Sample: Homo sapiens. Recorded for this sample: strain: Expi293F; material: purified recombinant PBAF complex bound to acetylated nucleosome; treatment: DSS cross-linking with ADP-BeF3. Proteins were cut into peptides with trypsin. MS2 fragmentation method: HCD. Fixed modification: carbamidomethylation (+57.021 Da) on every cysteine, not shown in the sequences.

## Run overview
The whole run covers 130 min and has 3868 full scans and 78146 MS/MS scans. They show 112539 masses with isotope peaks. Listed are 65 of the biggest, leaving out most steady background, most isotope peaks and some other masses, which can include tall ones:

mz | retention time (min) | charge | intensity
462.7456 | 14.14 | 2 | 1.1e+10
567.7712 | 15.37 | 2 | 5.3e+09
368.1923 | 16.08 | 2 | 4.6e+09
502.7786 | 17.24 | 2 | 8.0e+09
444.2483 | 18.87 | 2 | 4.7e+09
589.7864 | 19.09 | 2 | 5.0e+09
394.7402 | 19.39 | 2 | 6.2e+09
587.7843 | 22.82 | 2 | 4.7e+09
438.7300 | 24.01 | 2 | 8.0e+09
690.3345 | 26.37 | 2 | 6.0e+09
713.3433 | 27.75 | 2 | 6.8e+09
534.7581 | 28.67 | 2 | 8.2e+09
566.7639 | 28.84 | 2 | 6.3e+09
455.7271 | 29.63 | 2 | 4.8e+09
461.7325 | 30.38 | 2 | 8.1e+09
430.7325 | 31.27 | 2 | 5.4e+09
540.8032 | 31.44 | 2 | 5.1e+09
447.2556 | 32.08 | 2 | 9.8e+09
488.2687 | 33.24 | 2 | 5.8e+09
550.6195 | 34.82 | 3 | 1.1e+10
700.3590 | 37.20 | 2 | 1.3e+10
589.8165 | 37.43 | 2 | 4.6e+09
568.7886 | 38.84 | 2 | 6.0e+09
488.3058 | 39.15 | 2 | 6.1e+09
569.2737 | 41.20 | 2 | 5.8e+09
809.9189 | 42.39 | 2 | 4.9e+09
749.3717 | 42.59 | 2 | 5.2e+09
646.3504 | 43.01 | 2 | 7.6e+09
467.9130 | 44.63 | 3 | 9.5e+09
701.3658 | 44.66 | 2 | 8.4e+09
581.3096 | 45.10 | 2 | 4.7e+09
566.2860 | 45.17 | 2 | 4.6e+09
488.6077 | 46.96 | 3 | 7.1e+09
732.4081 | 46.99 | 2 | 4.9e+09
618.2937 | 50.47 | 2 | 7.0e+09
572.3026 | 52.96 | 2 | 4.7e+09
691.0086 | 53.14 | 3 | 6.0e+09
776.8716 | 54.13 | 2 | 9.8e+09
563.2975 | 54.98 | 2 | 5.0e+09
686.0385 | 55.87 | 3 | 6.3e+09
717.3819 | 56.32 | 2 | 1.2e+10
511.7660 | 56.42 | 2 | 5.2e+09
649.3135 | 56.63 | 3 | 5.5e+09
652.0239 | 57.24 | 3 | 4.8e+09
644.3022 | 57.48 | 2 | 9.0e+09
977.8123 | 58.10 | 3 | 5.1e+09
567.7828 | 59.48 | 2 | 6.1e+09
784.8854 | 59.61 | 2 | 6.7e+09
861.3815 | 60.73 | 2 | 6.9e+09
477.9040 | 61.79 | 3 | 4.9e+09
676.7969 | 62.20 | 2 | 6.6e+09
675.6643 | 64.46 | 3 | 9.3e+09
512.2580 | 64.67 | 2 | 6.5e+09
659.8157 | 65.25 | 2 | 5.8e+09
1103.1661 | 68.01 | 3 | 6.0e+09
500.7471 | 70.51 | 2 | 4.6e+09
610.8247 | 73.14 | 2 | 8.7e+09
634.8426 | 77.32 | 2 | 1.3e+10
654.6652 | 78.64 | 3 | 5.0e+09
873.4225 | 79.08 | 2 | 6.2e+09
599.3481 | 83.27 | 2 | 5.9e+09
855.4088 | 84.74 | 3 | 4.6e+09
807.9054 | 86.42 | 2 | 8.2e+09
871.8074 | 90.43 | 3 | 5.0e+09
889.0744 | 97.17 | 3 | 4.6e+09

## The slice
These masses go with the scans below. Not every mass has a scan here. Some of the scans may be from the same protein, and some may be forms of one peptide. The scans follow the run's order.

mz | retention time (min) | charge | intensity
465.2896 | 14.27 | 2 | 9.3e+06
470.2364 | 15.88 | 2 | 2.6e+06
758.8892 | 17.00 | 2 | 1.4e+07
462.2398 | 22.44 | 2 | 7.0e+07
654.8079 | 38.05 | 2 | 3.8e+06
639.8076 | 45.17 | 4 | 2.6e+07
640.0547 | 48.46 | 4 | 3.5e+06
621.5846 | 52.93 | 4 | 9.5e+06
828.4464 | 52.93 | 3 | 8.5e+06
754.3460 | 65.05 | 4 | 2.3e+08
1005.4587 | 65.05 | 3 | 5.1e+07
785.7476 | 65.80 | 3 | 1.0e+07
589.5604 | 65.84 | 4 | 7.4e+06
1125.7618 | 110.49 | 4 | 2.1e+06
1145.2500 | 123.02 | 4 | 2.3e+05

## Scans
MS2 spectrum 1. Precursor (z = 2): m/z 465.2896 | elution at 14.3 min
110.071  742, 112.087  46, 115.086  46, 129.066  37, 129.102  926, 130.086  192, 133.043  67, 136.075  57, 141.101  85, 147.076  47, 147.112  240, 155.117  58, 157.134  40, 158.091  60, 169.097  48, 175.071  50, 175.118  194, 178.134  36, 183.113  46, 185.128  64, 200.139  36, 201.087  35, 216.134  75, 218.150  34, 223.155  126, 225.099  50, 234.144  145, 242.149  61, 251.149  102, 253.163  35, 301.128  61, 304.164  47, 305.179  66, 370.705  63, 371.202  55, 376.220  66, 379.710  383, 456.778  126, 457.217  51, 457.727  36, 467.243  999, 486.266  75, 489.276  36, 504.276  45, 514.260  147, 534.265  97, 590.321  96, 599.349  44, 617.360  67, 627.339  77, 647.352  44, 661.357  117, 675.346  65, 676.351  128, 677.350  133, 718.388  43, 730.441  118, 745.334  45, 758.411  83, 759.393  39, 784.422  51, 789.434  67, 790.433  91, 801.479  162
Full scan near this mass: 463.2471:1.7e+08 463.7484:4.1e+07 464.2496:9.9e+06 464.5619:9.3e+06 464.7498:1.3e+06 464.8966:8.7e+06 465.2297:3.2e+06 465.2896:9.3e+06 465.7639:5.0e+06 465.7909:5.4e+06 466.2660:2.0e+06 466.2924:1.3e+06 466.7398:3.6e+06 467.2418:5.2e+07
Match: KALLQAASK
Match confidence: 99%
Alternative assignments: nothing close
From: INO80 complex subunit D (INO80D, Q53TQ3)
Annotation:
y1-18 129.102
y1-17 130.086
y1 147.112
b2-17 183.113
b2 200.139
y2-18 216.134
y2 234.144
y3 305.179
y4 376.220
precursor-17^2 456.778
y5-18 486.266
y5 504.276
y6-18 599.349
y6 617.360
y7 730.441
y8 801.479

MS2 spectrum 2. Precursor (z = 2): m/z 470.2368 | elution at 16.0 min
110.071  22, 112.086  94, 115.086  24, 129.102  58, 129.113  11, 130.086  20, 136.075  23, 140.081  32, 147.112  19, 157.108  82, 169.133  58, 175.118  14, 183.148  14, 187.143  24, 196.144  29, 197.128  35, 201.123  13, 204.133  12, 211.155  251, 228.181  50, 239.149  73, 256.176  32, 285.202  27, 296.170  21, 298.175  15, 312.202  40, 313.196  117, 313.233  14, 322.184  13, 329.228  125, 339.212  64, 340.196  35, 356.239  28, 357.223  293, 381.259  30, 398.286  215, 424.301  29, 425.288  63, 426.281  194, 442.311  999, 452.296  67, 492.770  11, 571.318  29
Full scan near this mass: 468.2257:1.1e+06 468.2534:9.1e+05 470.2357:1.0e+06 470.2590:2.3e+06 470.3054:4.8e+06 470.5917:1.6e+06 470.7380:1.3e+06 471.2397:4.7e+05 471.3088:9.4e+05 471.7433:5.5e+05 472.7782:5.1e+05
Match: unknown

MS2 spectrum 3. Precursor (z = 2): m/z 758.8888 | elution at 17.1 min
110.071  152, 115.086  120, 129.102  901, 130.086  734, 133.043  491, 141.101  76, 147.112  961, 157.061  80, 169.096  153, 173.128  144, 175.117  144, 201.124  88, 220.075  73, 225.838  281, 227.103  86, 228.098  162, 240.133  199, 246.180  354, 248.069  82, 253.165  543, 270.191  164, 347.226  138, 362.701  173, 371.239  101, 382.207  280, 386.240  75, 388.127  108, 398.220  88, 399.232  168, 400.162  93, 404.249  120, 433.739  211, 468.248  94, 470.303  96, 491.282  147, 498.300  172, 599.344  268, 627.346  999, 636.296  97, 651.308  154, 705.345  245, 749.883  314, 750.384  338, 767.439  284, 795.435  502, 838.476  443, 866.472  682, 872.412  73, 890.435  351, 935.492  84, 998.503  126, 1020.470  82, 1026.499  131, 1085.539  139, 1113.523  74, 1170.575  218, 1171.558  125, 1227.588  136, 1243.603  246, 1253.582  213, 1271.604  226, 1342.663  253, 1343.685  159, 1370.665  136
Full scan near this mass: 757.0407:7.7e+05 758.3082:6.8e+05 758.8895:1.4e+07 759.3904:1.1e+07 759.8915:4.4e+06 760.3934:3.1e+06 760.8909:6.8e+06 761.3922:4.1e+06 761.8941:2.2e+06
Match: LREVEPAACSGTVK
Match confidence: 99%
Alternative assignments: nothing close
From: INO80 complex subunit D (INO80D, Q53TQ3)
Annotation:
y1-18 129.102
y1-17 130.086
immonium C(cam) 133.043
int(PA-28) 141.101
y1 147.112
int(PA) 169.096
int(TV-28) 173.128
int(TV) 201.124
int(CS-28) 220.075
int(EP) 227.103
int(PAA) 240.133
y2 246.180
int(CS) 248.069
b2-17 253.165
b2 270.191
y3 347.226
a3 371.239
b3-17 382.207
y4-18 386.240
b7^2 398.220
b3 399.232
int(PAAC) 400.162
y4 404.249
b8^2 433.739
a4 470.303
y5 491.282
b4 498.300
a5 599.344
b5 627.346
b12^2 636.296
y6 651.308
precursor-18^2 749.883
precursor-17^2 750.384
a7 767.439
b7 795.435
a8 838.476
b8 866.472
y9 890.435
a9 998.503
b9 1026.499
a10 1085.539
b10 1113.523
a12 1243.603
b12-18 1253.582
b12 1271.604
b13 1370.665

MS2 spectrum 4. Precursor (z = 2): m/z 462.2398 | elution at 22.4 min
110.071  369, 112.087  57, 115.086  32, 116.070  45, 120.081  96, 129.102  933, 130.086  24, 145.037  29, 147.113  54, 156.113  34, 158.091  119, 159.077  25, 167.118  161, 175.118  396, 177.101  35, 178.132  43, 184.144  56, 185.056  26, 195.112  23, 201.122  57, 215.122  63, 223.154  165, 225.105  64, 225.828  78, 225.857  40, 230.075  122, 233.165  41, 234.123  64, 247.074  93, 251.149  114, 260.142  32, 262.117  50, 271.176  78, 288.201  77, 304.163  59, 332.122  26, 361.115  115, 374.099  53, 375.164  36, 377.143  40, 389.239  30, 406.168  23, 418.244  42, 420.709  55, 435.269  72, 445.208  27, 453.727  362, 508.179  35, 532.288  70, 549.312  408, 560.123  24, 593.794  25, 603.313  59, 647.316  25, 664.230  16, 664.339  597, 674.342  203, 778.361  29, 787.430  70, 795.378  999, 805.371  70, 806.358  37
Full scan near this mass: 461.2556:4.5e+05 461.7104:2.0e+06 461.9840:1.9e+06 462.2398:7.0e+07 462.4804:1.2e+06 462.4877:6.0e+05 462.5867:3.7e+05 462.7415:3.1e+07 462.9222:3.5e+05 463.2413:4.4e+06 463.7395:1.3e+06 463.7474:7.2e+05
Match: KMDNFLR
Match confidence: 99%
Alternative assignments: nothing close
From: INO80 complex subunit D (INO80D, Q53TQ3)
Annotation:
immonium R-17 112.087
immonium F 120.081
y1-17 158.091
y1 175.118
int(DN) 230.075
int(NF-28) 234.123
int(MD) 247.074
b2 260.142
int(NF) 262.117
y2-17 271.176
y2 288.201
int(MDN) 361.115
b3 375.164
int(DNF) 377.143
y3-17 418.244
y3 435.269
precursor-17^2 453.727
y4-17 532.288
y4 549.312
y5-17 647.316
y5 664.339
y6 795.378

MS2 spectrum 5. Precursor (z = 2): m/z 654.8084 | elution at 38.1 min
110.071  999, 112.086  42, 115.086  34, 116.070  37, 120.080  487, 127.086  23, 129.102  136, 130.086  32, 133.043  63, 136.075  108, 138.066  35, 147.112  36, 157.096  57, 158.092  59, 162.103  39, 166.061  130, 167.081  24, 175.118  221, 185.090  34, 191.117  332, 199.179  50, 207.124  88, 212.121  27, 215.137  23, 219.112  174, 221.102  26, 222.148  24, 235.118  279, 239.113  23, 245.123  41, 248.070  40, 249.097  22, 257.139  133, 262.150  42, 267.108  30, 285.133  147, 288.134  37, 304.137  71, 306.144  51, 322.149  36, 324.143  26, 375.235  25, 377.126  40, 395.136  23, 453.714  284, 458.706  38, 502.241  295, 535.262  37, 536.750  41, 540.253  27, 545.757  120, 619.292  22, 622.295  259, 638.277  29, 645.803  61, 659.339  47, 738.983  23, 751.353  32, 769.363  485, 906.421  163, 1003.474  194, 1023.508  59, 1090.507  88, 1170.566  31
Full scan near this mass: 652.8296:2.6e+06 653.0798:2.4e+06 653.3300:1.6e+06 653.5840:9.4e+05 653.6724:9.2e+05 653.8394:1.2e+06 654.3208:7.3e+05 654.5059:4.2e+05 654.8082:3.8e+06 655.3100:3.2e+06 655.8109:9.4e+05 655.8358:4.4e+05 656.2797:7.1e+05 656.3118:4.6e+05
Match: AFSPHFSCISR
Match confidence: 99%
Alternative assignments: nothing close
From: INO80 complex subunit D (INO80D, Q53TQ3)
Annotation:
immonium H 110.071
immonium R-17 112.086
immonium F 120.080
immonium C(cam) 133.043
int(SP-28) 157.096
y1-17 158.092
int(SP-18) 167.081
y1 175.118
int(SP) 185.090
a2 191.117
int(PH-28) 207.124
b2 219.112
int(PH) 235.118
y2-17 245.123
int(SC) 248.070
int(HF-28) 257.139
y2 262.150
int(HF) 285.133
b3-18 288.134
int(SPH-18) 304.137
b3 306.144
int(SPH) 322.149
y3 375.235
int(FSC-18) 377.126
int(FSC) 395.136
y7^2 453.714
y8^2 502.241
y4 535.262
y9-18^2 536.750
b5 540.253
y9^2 545.757
y10^2 619.292
y5 622.295
precursor-18^2 645.803
y6-18 751.353
y6 769.363
y7 906.421
y8 1003.474
y9 1090.507

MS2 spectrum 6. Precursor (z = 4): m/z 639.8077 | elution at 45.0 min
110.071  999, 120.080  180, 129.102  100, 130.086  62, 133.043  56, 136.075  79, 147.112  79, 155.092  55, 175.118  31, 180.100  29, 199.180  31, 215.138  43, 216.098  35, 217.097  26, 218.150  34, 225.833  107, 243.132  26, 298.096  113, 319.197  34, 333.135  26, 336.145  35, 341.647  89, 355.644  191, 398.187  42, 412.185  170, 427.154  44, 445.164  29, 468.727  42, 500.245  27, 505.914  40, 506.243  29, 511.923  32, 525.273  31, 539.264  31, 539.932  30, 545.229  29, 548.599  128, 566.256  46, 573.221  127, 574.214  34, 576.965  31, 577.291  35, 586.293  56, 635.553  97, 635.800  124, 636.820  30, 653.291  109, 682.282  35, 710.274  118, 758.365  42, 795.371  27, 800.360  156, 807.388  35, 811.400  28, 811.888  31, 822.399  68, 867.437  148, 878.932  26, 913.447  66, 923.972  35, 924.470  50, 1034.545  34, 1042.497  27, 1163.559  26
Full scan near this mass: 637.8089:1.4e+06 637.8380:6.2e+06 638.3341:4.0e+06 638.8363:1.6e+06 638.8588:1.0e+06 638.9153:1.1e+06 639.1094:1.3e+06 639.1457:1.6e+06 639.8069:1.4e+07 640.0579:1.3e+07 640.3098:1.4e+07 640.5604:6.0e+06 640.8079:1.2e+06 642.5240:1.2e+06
Match: HCFQHILLNHSQQLFSSCTAK
Match confidence: 99%
Alternative assignments: nothing close
From: INO80 complex subunit D (INO80D, Q53TQ3)
Annotation:
immonium H 110.071
immonium F 120.080
y1-18 129.102
y1-17 130.086
immonium C(cam) 133.043
y1 147.112
int(SQ) 216.098
y2 218.150
b2 298.096
y3 319.197
b5^2 355.644
b6^2 412.185
b3-18 427.154
b3 445.164
b7^2 468.727
b12^3 505.914
b8^2 525.273
a4 545.229
b13^3 548.599
y5 566.256
b4 573.221
b14^3 586.293
precursor-17^4 635.553
precursor-17^4 iso1 635.800
y6 653.291
a5 682.282
b5 710.274
b12^2 758.365
y7 800.360
b13^2 822.399
y15^2 867.437
b14^2 878.932
y8 913.447
y16^2 923.972
y16^2 iso1 924.470

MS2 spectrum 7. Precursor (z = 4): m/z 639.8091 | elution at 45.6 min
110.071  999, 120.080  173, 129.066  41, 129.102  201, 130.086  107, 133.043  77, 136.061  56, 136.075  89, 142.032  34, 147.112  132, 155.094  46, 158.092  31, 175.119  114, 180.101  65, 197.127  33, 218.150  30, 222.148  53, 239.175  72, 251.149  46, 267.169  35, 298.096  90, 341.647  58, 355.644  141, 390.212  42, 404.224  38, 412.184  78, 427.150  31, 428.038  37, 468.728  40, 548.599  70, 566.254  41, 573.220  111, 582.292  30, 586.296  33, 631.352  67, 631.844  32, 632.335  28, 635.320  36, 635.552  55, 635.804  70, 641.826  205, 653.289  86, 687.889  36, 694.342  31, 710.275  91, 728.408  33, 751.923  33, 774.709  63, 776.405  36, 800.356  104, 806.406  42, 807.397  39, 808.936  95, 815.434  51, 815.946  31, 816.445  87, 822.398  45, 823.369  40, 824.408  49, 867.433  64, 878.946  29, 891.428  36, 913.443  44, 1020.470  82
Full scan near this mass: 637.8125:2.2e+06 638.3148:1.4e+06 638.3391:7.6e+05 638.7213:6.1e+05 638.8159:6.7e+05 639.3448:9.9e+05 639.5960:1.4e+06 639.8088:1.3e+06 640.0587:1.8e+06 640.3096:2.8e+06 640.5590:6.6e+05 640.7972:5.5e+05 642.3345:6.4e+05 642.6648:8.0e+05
The same precursor as scan 6. Shared peaks include scan 6's b14^3, y1, y2, y5, y6, y7, y8 and y15^2.
Match: HCFQHILLNHSQQLFSSCTAK
Match confidence: 99%
Alternative assignments: nothing close
From: INO80 complex subunit D (INO80D, Q53TQ3)
Annotation:
immonium H 110.071
immonium F 120.080
y1-18 129.102
y1-17 130.086
immonium C(cam) 133.043
y1 147.112
y2 218.150
int(HI) 251.149
b2 298.096
b5^2 355.644
b6^2 412.184
b3-18 427.150
b7^2 468.728
b13^3 548.599
y5 566.254
b4 573.220
b9^2 582.292
b14^3 586.296
b15^3 635.320
precursor-17^4 635.552
precursor-17^4 iso1 635.804
b10-18^2 641.826
y6 653.289
b11^2 694.342
b5 710.275
y7 800.356
b13^2 822.398
b6 823.369
y15^2 867.433
b14^2 878.946
y8 913.443

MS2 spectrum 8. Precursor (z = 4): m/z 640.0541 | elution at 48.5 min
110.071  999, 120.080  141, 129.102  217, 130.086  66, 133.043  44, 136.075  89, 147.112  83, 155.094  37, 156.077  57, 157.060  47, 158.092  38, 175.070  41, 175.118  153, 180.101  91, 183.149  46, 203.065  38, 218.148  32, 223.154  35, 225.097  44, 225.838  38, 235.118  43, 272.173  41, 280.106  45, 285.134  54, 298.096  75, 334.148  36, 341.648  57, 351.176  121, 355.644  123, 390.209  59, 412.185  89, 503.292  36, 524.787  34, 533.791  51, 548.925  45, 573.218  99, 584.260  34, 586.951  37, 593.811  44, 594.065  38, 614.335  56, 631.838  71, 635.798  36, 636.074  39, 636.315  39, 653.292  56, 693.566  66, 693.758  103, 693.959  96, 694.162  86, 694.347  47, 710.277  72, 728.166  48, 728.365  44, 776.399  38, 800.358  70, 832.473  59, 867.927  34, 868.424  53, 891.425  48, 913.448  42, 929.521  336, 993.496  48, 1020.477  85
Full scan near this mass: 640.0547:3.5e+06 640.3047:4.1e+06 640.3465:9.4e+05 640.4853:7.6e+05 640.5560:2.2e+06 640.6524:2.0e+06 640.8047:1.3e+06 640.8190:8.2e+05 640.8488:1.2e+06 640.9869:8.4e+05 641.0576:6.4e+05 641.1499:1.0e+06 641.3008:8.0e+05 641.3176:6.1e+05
Relative to scan 7, the neutral mass is about 0.98 Da heavier. The peaks in common include that scan's b5, b5^2, b6^2, y1, y2, y6, y7 and y8. Moved by the same mass, divided by the ion's charge: scan 7's b13^3 to 548.925, y15^2 to 867.927.
Match: HCFQHILLN(+0.98)HSQQLFSSCTAK
Match confidence: 60%
Alternative assignments: HCFQHILLNHSQQ(+0.98)LFSSCTAK (10%); HCFQHILLNHSQ(+0.98)QLFSSCTAK (10%)
The doubt is over which residue is modified.
From: INO80 complex subunit D (INO80D, Q53TQ3)
Annotation (best match):
immonium H 110.071
immonium F 120.080
y1-18 129.102
y1-17 130.086
immonium C(cam) 133.043
y1 147.112
y2 218.148
b2 298.096
b5^2 355.644
b6^2 412.185
b13^3 548.925
b4 573.218
precursor-17^4 635.798
y6 653.292
b5 710.277
y7 800.358
y15^2 867.927
y15^2 iso1 868.424
y8 913.448

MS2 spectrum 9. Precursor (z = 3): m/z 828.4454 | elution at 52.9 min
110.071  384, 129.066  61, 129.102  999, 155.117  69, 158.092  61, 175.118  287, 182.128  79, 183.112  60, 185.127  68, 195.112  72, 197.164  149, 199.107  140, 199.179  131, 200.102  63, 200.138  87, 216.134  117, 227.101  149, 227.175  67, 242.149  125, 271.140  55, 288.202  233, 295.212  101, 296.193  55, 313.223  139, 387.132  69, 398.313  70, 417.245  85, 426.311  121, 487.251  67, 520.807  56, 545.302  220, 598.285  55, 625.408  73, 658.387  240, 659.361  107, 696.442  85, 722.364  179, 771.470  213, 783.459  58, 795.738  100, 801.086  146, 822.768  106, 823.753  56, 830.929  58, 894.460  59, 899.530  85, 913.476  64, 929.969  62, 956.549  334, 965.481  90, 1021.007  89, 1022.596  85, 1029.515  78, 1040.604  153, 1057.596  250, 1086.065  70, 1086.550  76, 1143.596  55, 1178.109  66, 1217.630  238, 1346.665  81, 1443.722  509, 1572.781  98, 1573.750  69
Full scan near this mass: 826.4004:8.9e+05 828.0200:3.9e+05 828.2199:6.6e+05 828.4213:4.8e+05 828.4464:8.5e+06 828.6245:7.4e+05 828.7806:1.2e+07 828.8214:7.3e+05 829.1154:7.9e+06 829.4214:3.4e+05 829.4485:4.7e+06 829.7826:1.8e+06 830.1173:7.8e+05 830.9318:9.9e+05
Match: KALLQAASKEPECTGQLIQELR
Match confidence: 99%
Alternative assignments: nothing close
From: INO80 complex subunit D (INO80D, Q53TQ3)
Annotation:
y1-17 158.092
y1 175.118
b2-18 182.128
b2-17 183.112
int(AL) 185.127
int(EP-28) 199.107
int(LL-28) 199.179
int(QA) 200.102
b2 200.138
int(SK) 216.134
int(EP) 227.101
int(LL) 227.175
int(LQ) 242.149
int(QAA) 271.140
y2 288.202
b3-18 295.212
b3-17 296.193
b3 313.223
int(PEC) 387.132
a4 398.313
y3 417.245
b4 426.311
b10^2 520.807
y4 545.302
b6 625.408
y5 658.387
b7 696.442
y12^2 722.364
y6 771.470
precursor-17^3 822.768
y15^2 894.460
y7 899.530
b17^2 913.476
y16^2 929.969
y8 956.549
y17^2 965.481
y18-17^2 1021.007
b10-18 1022.596
y18^2 1029.515
b10 1040.604
y9 1057.596
y19^2 1086.065
y21^2 1178.109
y10 1217.630
y11 1346.665
y12 1443.722
y13 1572.781

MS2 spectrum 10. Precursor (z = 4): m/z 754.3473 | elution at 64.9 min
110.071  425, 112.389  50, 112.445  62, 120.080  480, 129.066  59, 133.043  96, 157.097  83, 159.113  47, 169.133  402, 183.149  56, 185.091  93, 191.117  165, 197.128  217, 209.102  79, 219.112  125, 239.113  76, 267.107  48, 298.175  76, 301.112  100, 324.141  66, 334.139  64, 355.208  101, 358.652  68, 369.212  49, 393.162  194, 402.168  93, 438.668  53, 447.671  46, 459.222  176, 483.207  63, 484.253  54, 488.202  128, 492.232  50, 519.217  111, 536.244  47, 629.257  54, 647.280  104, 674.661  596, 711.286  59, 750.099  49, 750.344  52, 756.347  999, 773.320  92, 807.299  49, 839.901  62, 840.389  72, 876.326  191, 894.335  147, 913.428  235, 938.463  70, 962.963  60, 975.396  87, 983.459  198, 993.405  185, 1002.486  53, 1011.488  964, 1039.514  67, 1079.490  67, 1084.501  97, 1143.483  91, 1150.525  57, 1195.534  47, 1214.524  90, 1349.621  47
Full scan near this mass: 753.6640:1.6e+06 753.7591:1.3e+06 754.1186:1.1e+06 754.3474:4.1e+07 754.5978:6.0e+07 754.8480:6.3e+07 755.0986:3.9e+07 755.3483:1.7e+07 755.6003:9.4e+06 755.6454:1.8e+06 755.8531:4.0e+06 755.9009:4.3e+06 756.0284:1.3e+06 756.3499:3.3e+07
Match: FADGQQCSVPVFDITHQTPLCEEHAK
Match confidence: 99%
Alternative assignments: nothing close
From: INO80 complex subunit D (INO80D, Q53TQ3)
Annotation:
immonium H 110.071
immonium F 120.080
immonium C(cam) 133.043
int(VP-28) 169.133
a2 191.117
int(VP) 197.128
int(HA) 209.102
b2 219.112
int(TH) 239.113
int(EH) 267.107
int(DGQ) 301.112
b3 334.139
y3 355.208
int(PVFD) 459.222
y4 484.253
y8^2 492.232
b5 519.217
int(PLCEE) 629.257
b6 647.280
y17^3 674.661
y6 773.320
b7 807.299
y14^2 839.901
b8-18 876.326
b8 894.335
y15^2 913.428
y16^2 962.963
b9-18 975.396
y8 983.459
b9 993.405
y17-18^2 1002.486
y17^2 1011.488
y9 1084.501
y10-17 1195.534
y11 1349.621

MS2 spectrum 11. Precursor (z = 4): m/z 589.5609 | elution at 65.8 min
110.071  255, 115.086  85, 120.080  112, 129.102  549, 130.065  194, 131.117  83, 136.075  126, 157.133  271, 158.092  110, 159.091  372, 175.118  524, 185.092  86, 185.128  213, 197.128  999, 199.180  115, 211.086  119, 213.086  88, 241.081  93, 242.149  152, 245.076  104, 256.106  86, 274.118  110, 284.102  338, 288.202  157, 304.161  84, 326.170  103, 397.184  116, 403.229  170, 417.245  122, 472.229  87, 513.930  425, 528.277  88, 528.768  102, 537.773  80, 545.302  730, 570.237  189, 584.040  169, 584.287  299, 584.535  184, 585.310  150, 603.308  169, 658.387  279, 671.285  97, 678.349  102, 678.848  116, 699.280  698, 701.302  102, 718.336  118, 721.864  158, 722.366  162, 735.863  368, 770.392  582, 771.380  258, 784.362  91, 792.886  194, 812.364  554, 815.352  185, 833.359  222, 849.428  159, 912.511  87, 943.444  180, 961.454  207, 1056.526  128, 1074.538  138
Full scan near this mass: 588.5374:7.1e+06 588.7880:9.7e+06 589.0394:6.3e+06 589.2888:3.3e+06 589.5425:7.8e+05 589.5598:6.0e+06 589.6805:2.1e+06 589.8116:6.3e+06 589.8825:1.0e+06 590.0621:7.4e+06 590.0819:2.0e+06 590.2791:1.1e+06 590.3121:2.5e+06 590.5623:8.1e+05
Against scan 9, the neutral mass is about 128.10 Da lighter. Shared peaks include that scan's y1, y2, y3, y4, y5 and y12^2. Shifted by that mass, divided by the ion's charge: scan 9's b3 to 185.128 (b2 here), b10 to 912.511 (b9 here), b17^2 to 849.428 (b16^2 here).
Match: ALLQAASKEPECTGQLIQELR
Match confidence: 90%
Alternative assignments: nothing close
From: INO80 complex subunit D (INO80D, Q53TQ3)
Annotation:
a2 157.133
y1-17 158.092
y1 175.118
b2 185.128
y2 288.202
y3 417.245
y4-17 528.277
y4 545.302
precursor-17^4 585.310
y5 658.387
y12^2 722.366
b15^2 792.886
b16^2 849.428
b9 912.511

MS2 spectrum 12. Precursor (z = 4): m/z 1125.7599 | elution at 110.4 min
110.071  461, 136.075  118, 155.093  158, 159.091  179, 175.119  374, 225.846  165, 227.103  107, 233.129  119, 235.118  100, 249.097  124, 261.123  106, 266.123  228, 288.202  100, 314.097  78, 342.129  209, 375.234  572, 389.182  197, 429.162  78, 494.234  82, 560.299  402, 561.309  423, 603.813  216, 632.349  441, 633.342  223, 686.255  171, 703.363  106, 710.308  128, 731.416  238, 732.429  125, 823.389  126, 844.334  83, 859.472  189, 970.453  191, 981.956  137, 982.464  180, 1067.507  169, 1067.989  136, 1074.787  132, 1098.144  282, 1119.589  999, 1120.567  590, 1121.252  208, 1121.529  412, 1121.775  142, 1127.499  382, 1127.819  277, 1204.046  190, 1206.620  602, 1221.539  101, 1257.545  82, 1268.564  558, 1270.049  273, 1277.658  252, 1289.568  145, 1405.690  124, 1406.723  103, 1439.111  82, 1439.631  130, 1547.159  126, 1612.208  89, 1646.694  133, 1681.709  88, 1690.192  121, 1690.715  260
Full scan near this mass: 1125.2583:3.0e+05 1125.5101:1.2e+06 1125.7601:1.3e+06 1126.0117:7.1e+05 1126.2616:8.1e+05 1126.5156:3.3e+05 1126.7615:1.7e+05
Match: HQLDTDLFPHLGLDWSEESGEEPEDSEQASPYQVAWSIR picked at isotope +2
Match confidence: 98%
Alternative assignments: nothing close
From: INO80 complex subunit D (INO80D, Q53TQ3)
Annotation:
immonium H 110.071
immonium Y 136.075
immonium W 159.091
y1 175.119
int(EP) 227.103
int(PY-28) 233.129
int(PH) 235.118
b2-17 249.097
int(PY) 261.123
b2 266.123
y2 288.202
int(PED) 342.129
y3 375.234
int(PYQ) 389.182
int(PEDS) 429.162
b4 494.234
y9^2 560.299
y4 561.309
y10^2 603.813
y5 632.349
y12^2 703.363
b6 710.308
y6 731.416
b7 823.389
y7 859.472
b8 970.453
y17^2 981.956
y17^2 iso1 982.464
b9 1067.507
b29^3 1098.144
y9 1119.589
b21^2 1204.046
y10 1206.620
b22^2 1268.564
y11 1277.658
b34^3 1289.568
b25^2 1439.111
y25-18^2 1439.631
b27^2 1547.159
b29^2 1646.694
b30-17^2 1681.709

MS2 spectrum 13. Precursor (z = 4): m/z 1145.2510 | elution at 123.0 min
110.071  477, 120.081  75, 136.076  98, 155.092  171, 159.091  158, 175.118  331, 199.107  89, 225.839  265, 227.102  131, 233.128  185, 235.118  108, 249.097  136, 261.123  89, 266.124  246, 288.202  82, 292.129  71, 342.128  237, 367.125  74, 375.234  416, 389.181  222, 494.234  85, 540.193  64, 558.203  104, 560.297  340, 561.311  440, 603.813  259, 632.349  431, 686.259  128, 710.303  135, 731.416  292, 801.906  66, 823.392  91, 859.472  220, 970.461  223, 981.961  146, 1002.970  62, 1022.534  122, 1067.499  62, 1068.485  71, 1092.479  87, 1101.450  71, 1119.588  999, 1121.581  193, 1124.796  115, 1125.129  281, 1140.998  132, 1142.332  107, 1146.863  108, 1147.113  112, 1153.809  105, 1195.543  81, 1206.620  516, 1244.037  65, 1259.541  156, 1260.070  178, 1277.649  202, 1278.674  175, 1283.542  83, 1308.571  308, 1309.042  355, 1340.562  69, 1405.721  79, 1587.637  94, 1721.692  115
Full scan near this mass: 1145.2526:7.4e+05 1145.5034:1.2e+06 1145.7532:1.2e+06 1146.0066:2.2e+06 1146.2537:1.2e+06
Match: HQLDTDLFPHLGLDWSEES(+79.97)GEEPEDSEQASPYQVAWSIR
Match confidence: 75%
Alternative assignments: HQLDTDLFPHLGLDWS(+79.97)EESGEEPEDSEQASPYQVAWSIR (15%)
The doubt is over which residue is modified.
From: INO80 complex subunit D (INO80D, Q53TQ3)
Annotation (best match):
immonium H 110.071
immonium F 120.081
immonium Y 136.076
immonium W 159.091
y1 175.118
int(EP-28) 199.107
int(EP) 227.102
int(PY-28) 233.128
int(PH) 235.118
b2-17 249.097
int(PY) 261.123
b2 266.124
y2 288.202
int(YQ) 292.129
int(PED) 342.128
y3 375.234
int(PYQ) 389.181
b4 494.234
int(PEDSE) 558.203
y9^2 560.297
y4 561.311
y10^2 603.813
y5 632.349
int(PEDSEQ) 686.259
b6 710.303
y6 731.416
b14^2 801.906
b7 823.392
y7 859.472
b8 970.461
y17^2 981.961
b17^2 1002.970
y8 1022.534
b9 1067.499
y9 1119.588
b29^3 1124.796
b29^3 iso1 1125.129
precursor-17^4 1140.998
b30^3 1153.809
y10 1206.620
b21^2 1244.037
b22-98^2 1259.541
y11 1277.649
y12 1405.721
b30-17^2 1721.692

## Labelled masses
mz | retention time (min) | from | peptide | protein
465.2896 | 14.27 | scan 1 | KALLQAASK | INO80D
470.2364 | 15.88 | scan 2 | unknown | -
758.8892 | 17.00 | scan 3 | LREVEPAACSGTVK | INO80D
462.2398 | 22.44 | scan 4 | KMDNFLR | INO80D
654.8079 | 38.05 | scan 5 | AFSPHFSCISR | INO80D
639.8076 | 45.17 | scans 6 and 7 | HCFQHILLNHSQQLFSSCTAK | INO80D
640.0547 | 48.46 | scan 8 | HCFQHILLN(+0.98)HSQQLFSSCTAK (site uncertain) | INO80D
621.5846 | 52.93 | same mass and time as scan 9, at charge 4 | KALLQAASKEPECTGQLIQELR | INO80D
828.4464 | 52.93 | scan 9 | KALLQAASKEPECTGQLIQELR | INO80D
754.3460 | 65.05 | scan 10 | FADGQQCSVPVFDITHQTPLCEEHAK | INO80D
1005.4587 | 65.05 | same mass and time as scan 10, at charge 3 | FADGQQCSVPVFDITHQTPLCEEHAK | INO80D
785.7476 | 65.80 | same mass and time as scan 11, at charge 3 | ALLQAASKEPECTGQLIQELR | INO80D
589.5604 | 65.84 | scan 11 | ALLQAASKEPECTGQLIQELR | INO80D
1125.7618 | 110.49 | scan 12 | HQLDTDLFPHLGLDWSEESGEEPEDSEQASPYQVAWSIR picked at isotope +2 | INO80D
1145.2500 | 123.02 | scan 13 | HQLDTDLFPHLGLDWSEES(+79.97)GEEPEDSEQASPYQVAWSIR (site uncertain) | INO80D

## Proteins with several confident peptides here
- Scans 1, 3, 4, 5, 6, 7, 8, 9, 10, 11, 12 and 13: 9 peptides of INO80 complex subunit D (INO80D, Q53TQ3). These scans cover residues 289-299, 311-349, 404-425, 439-452 and 466-519 of its 1027 residues.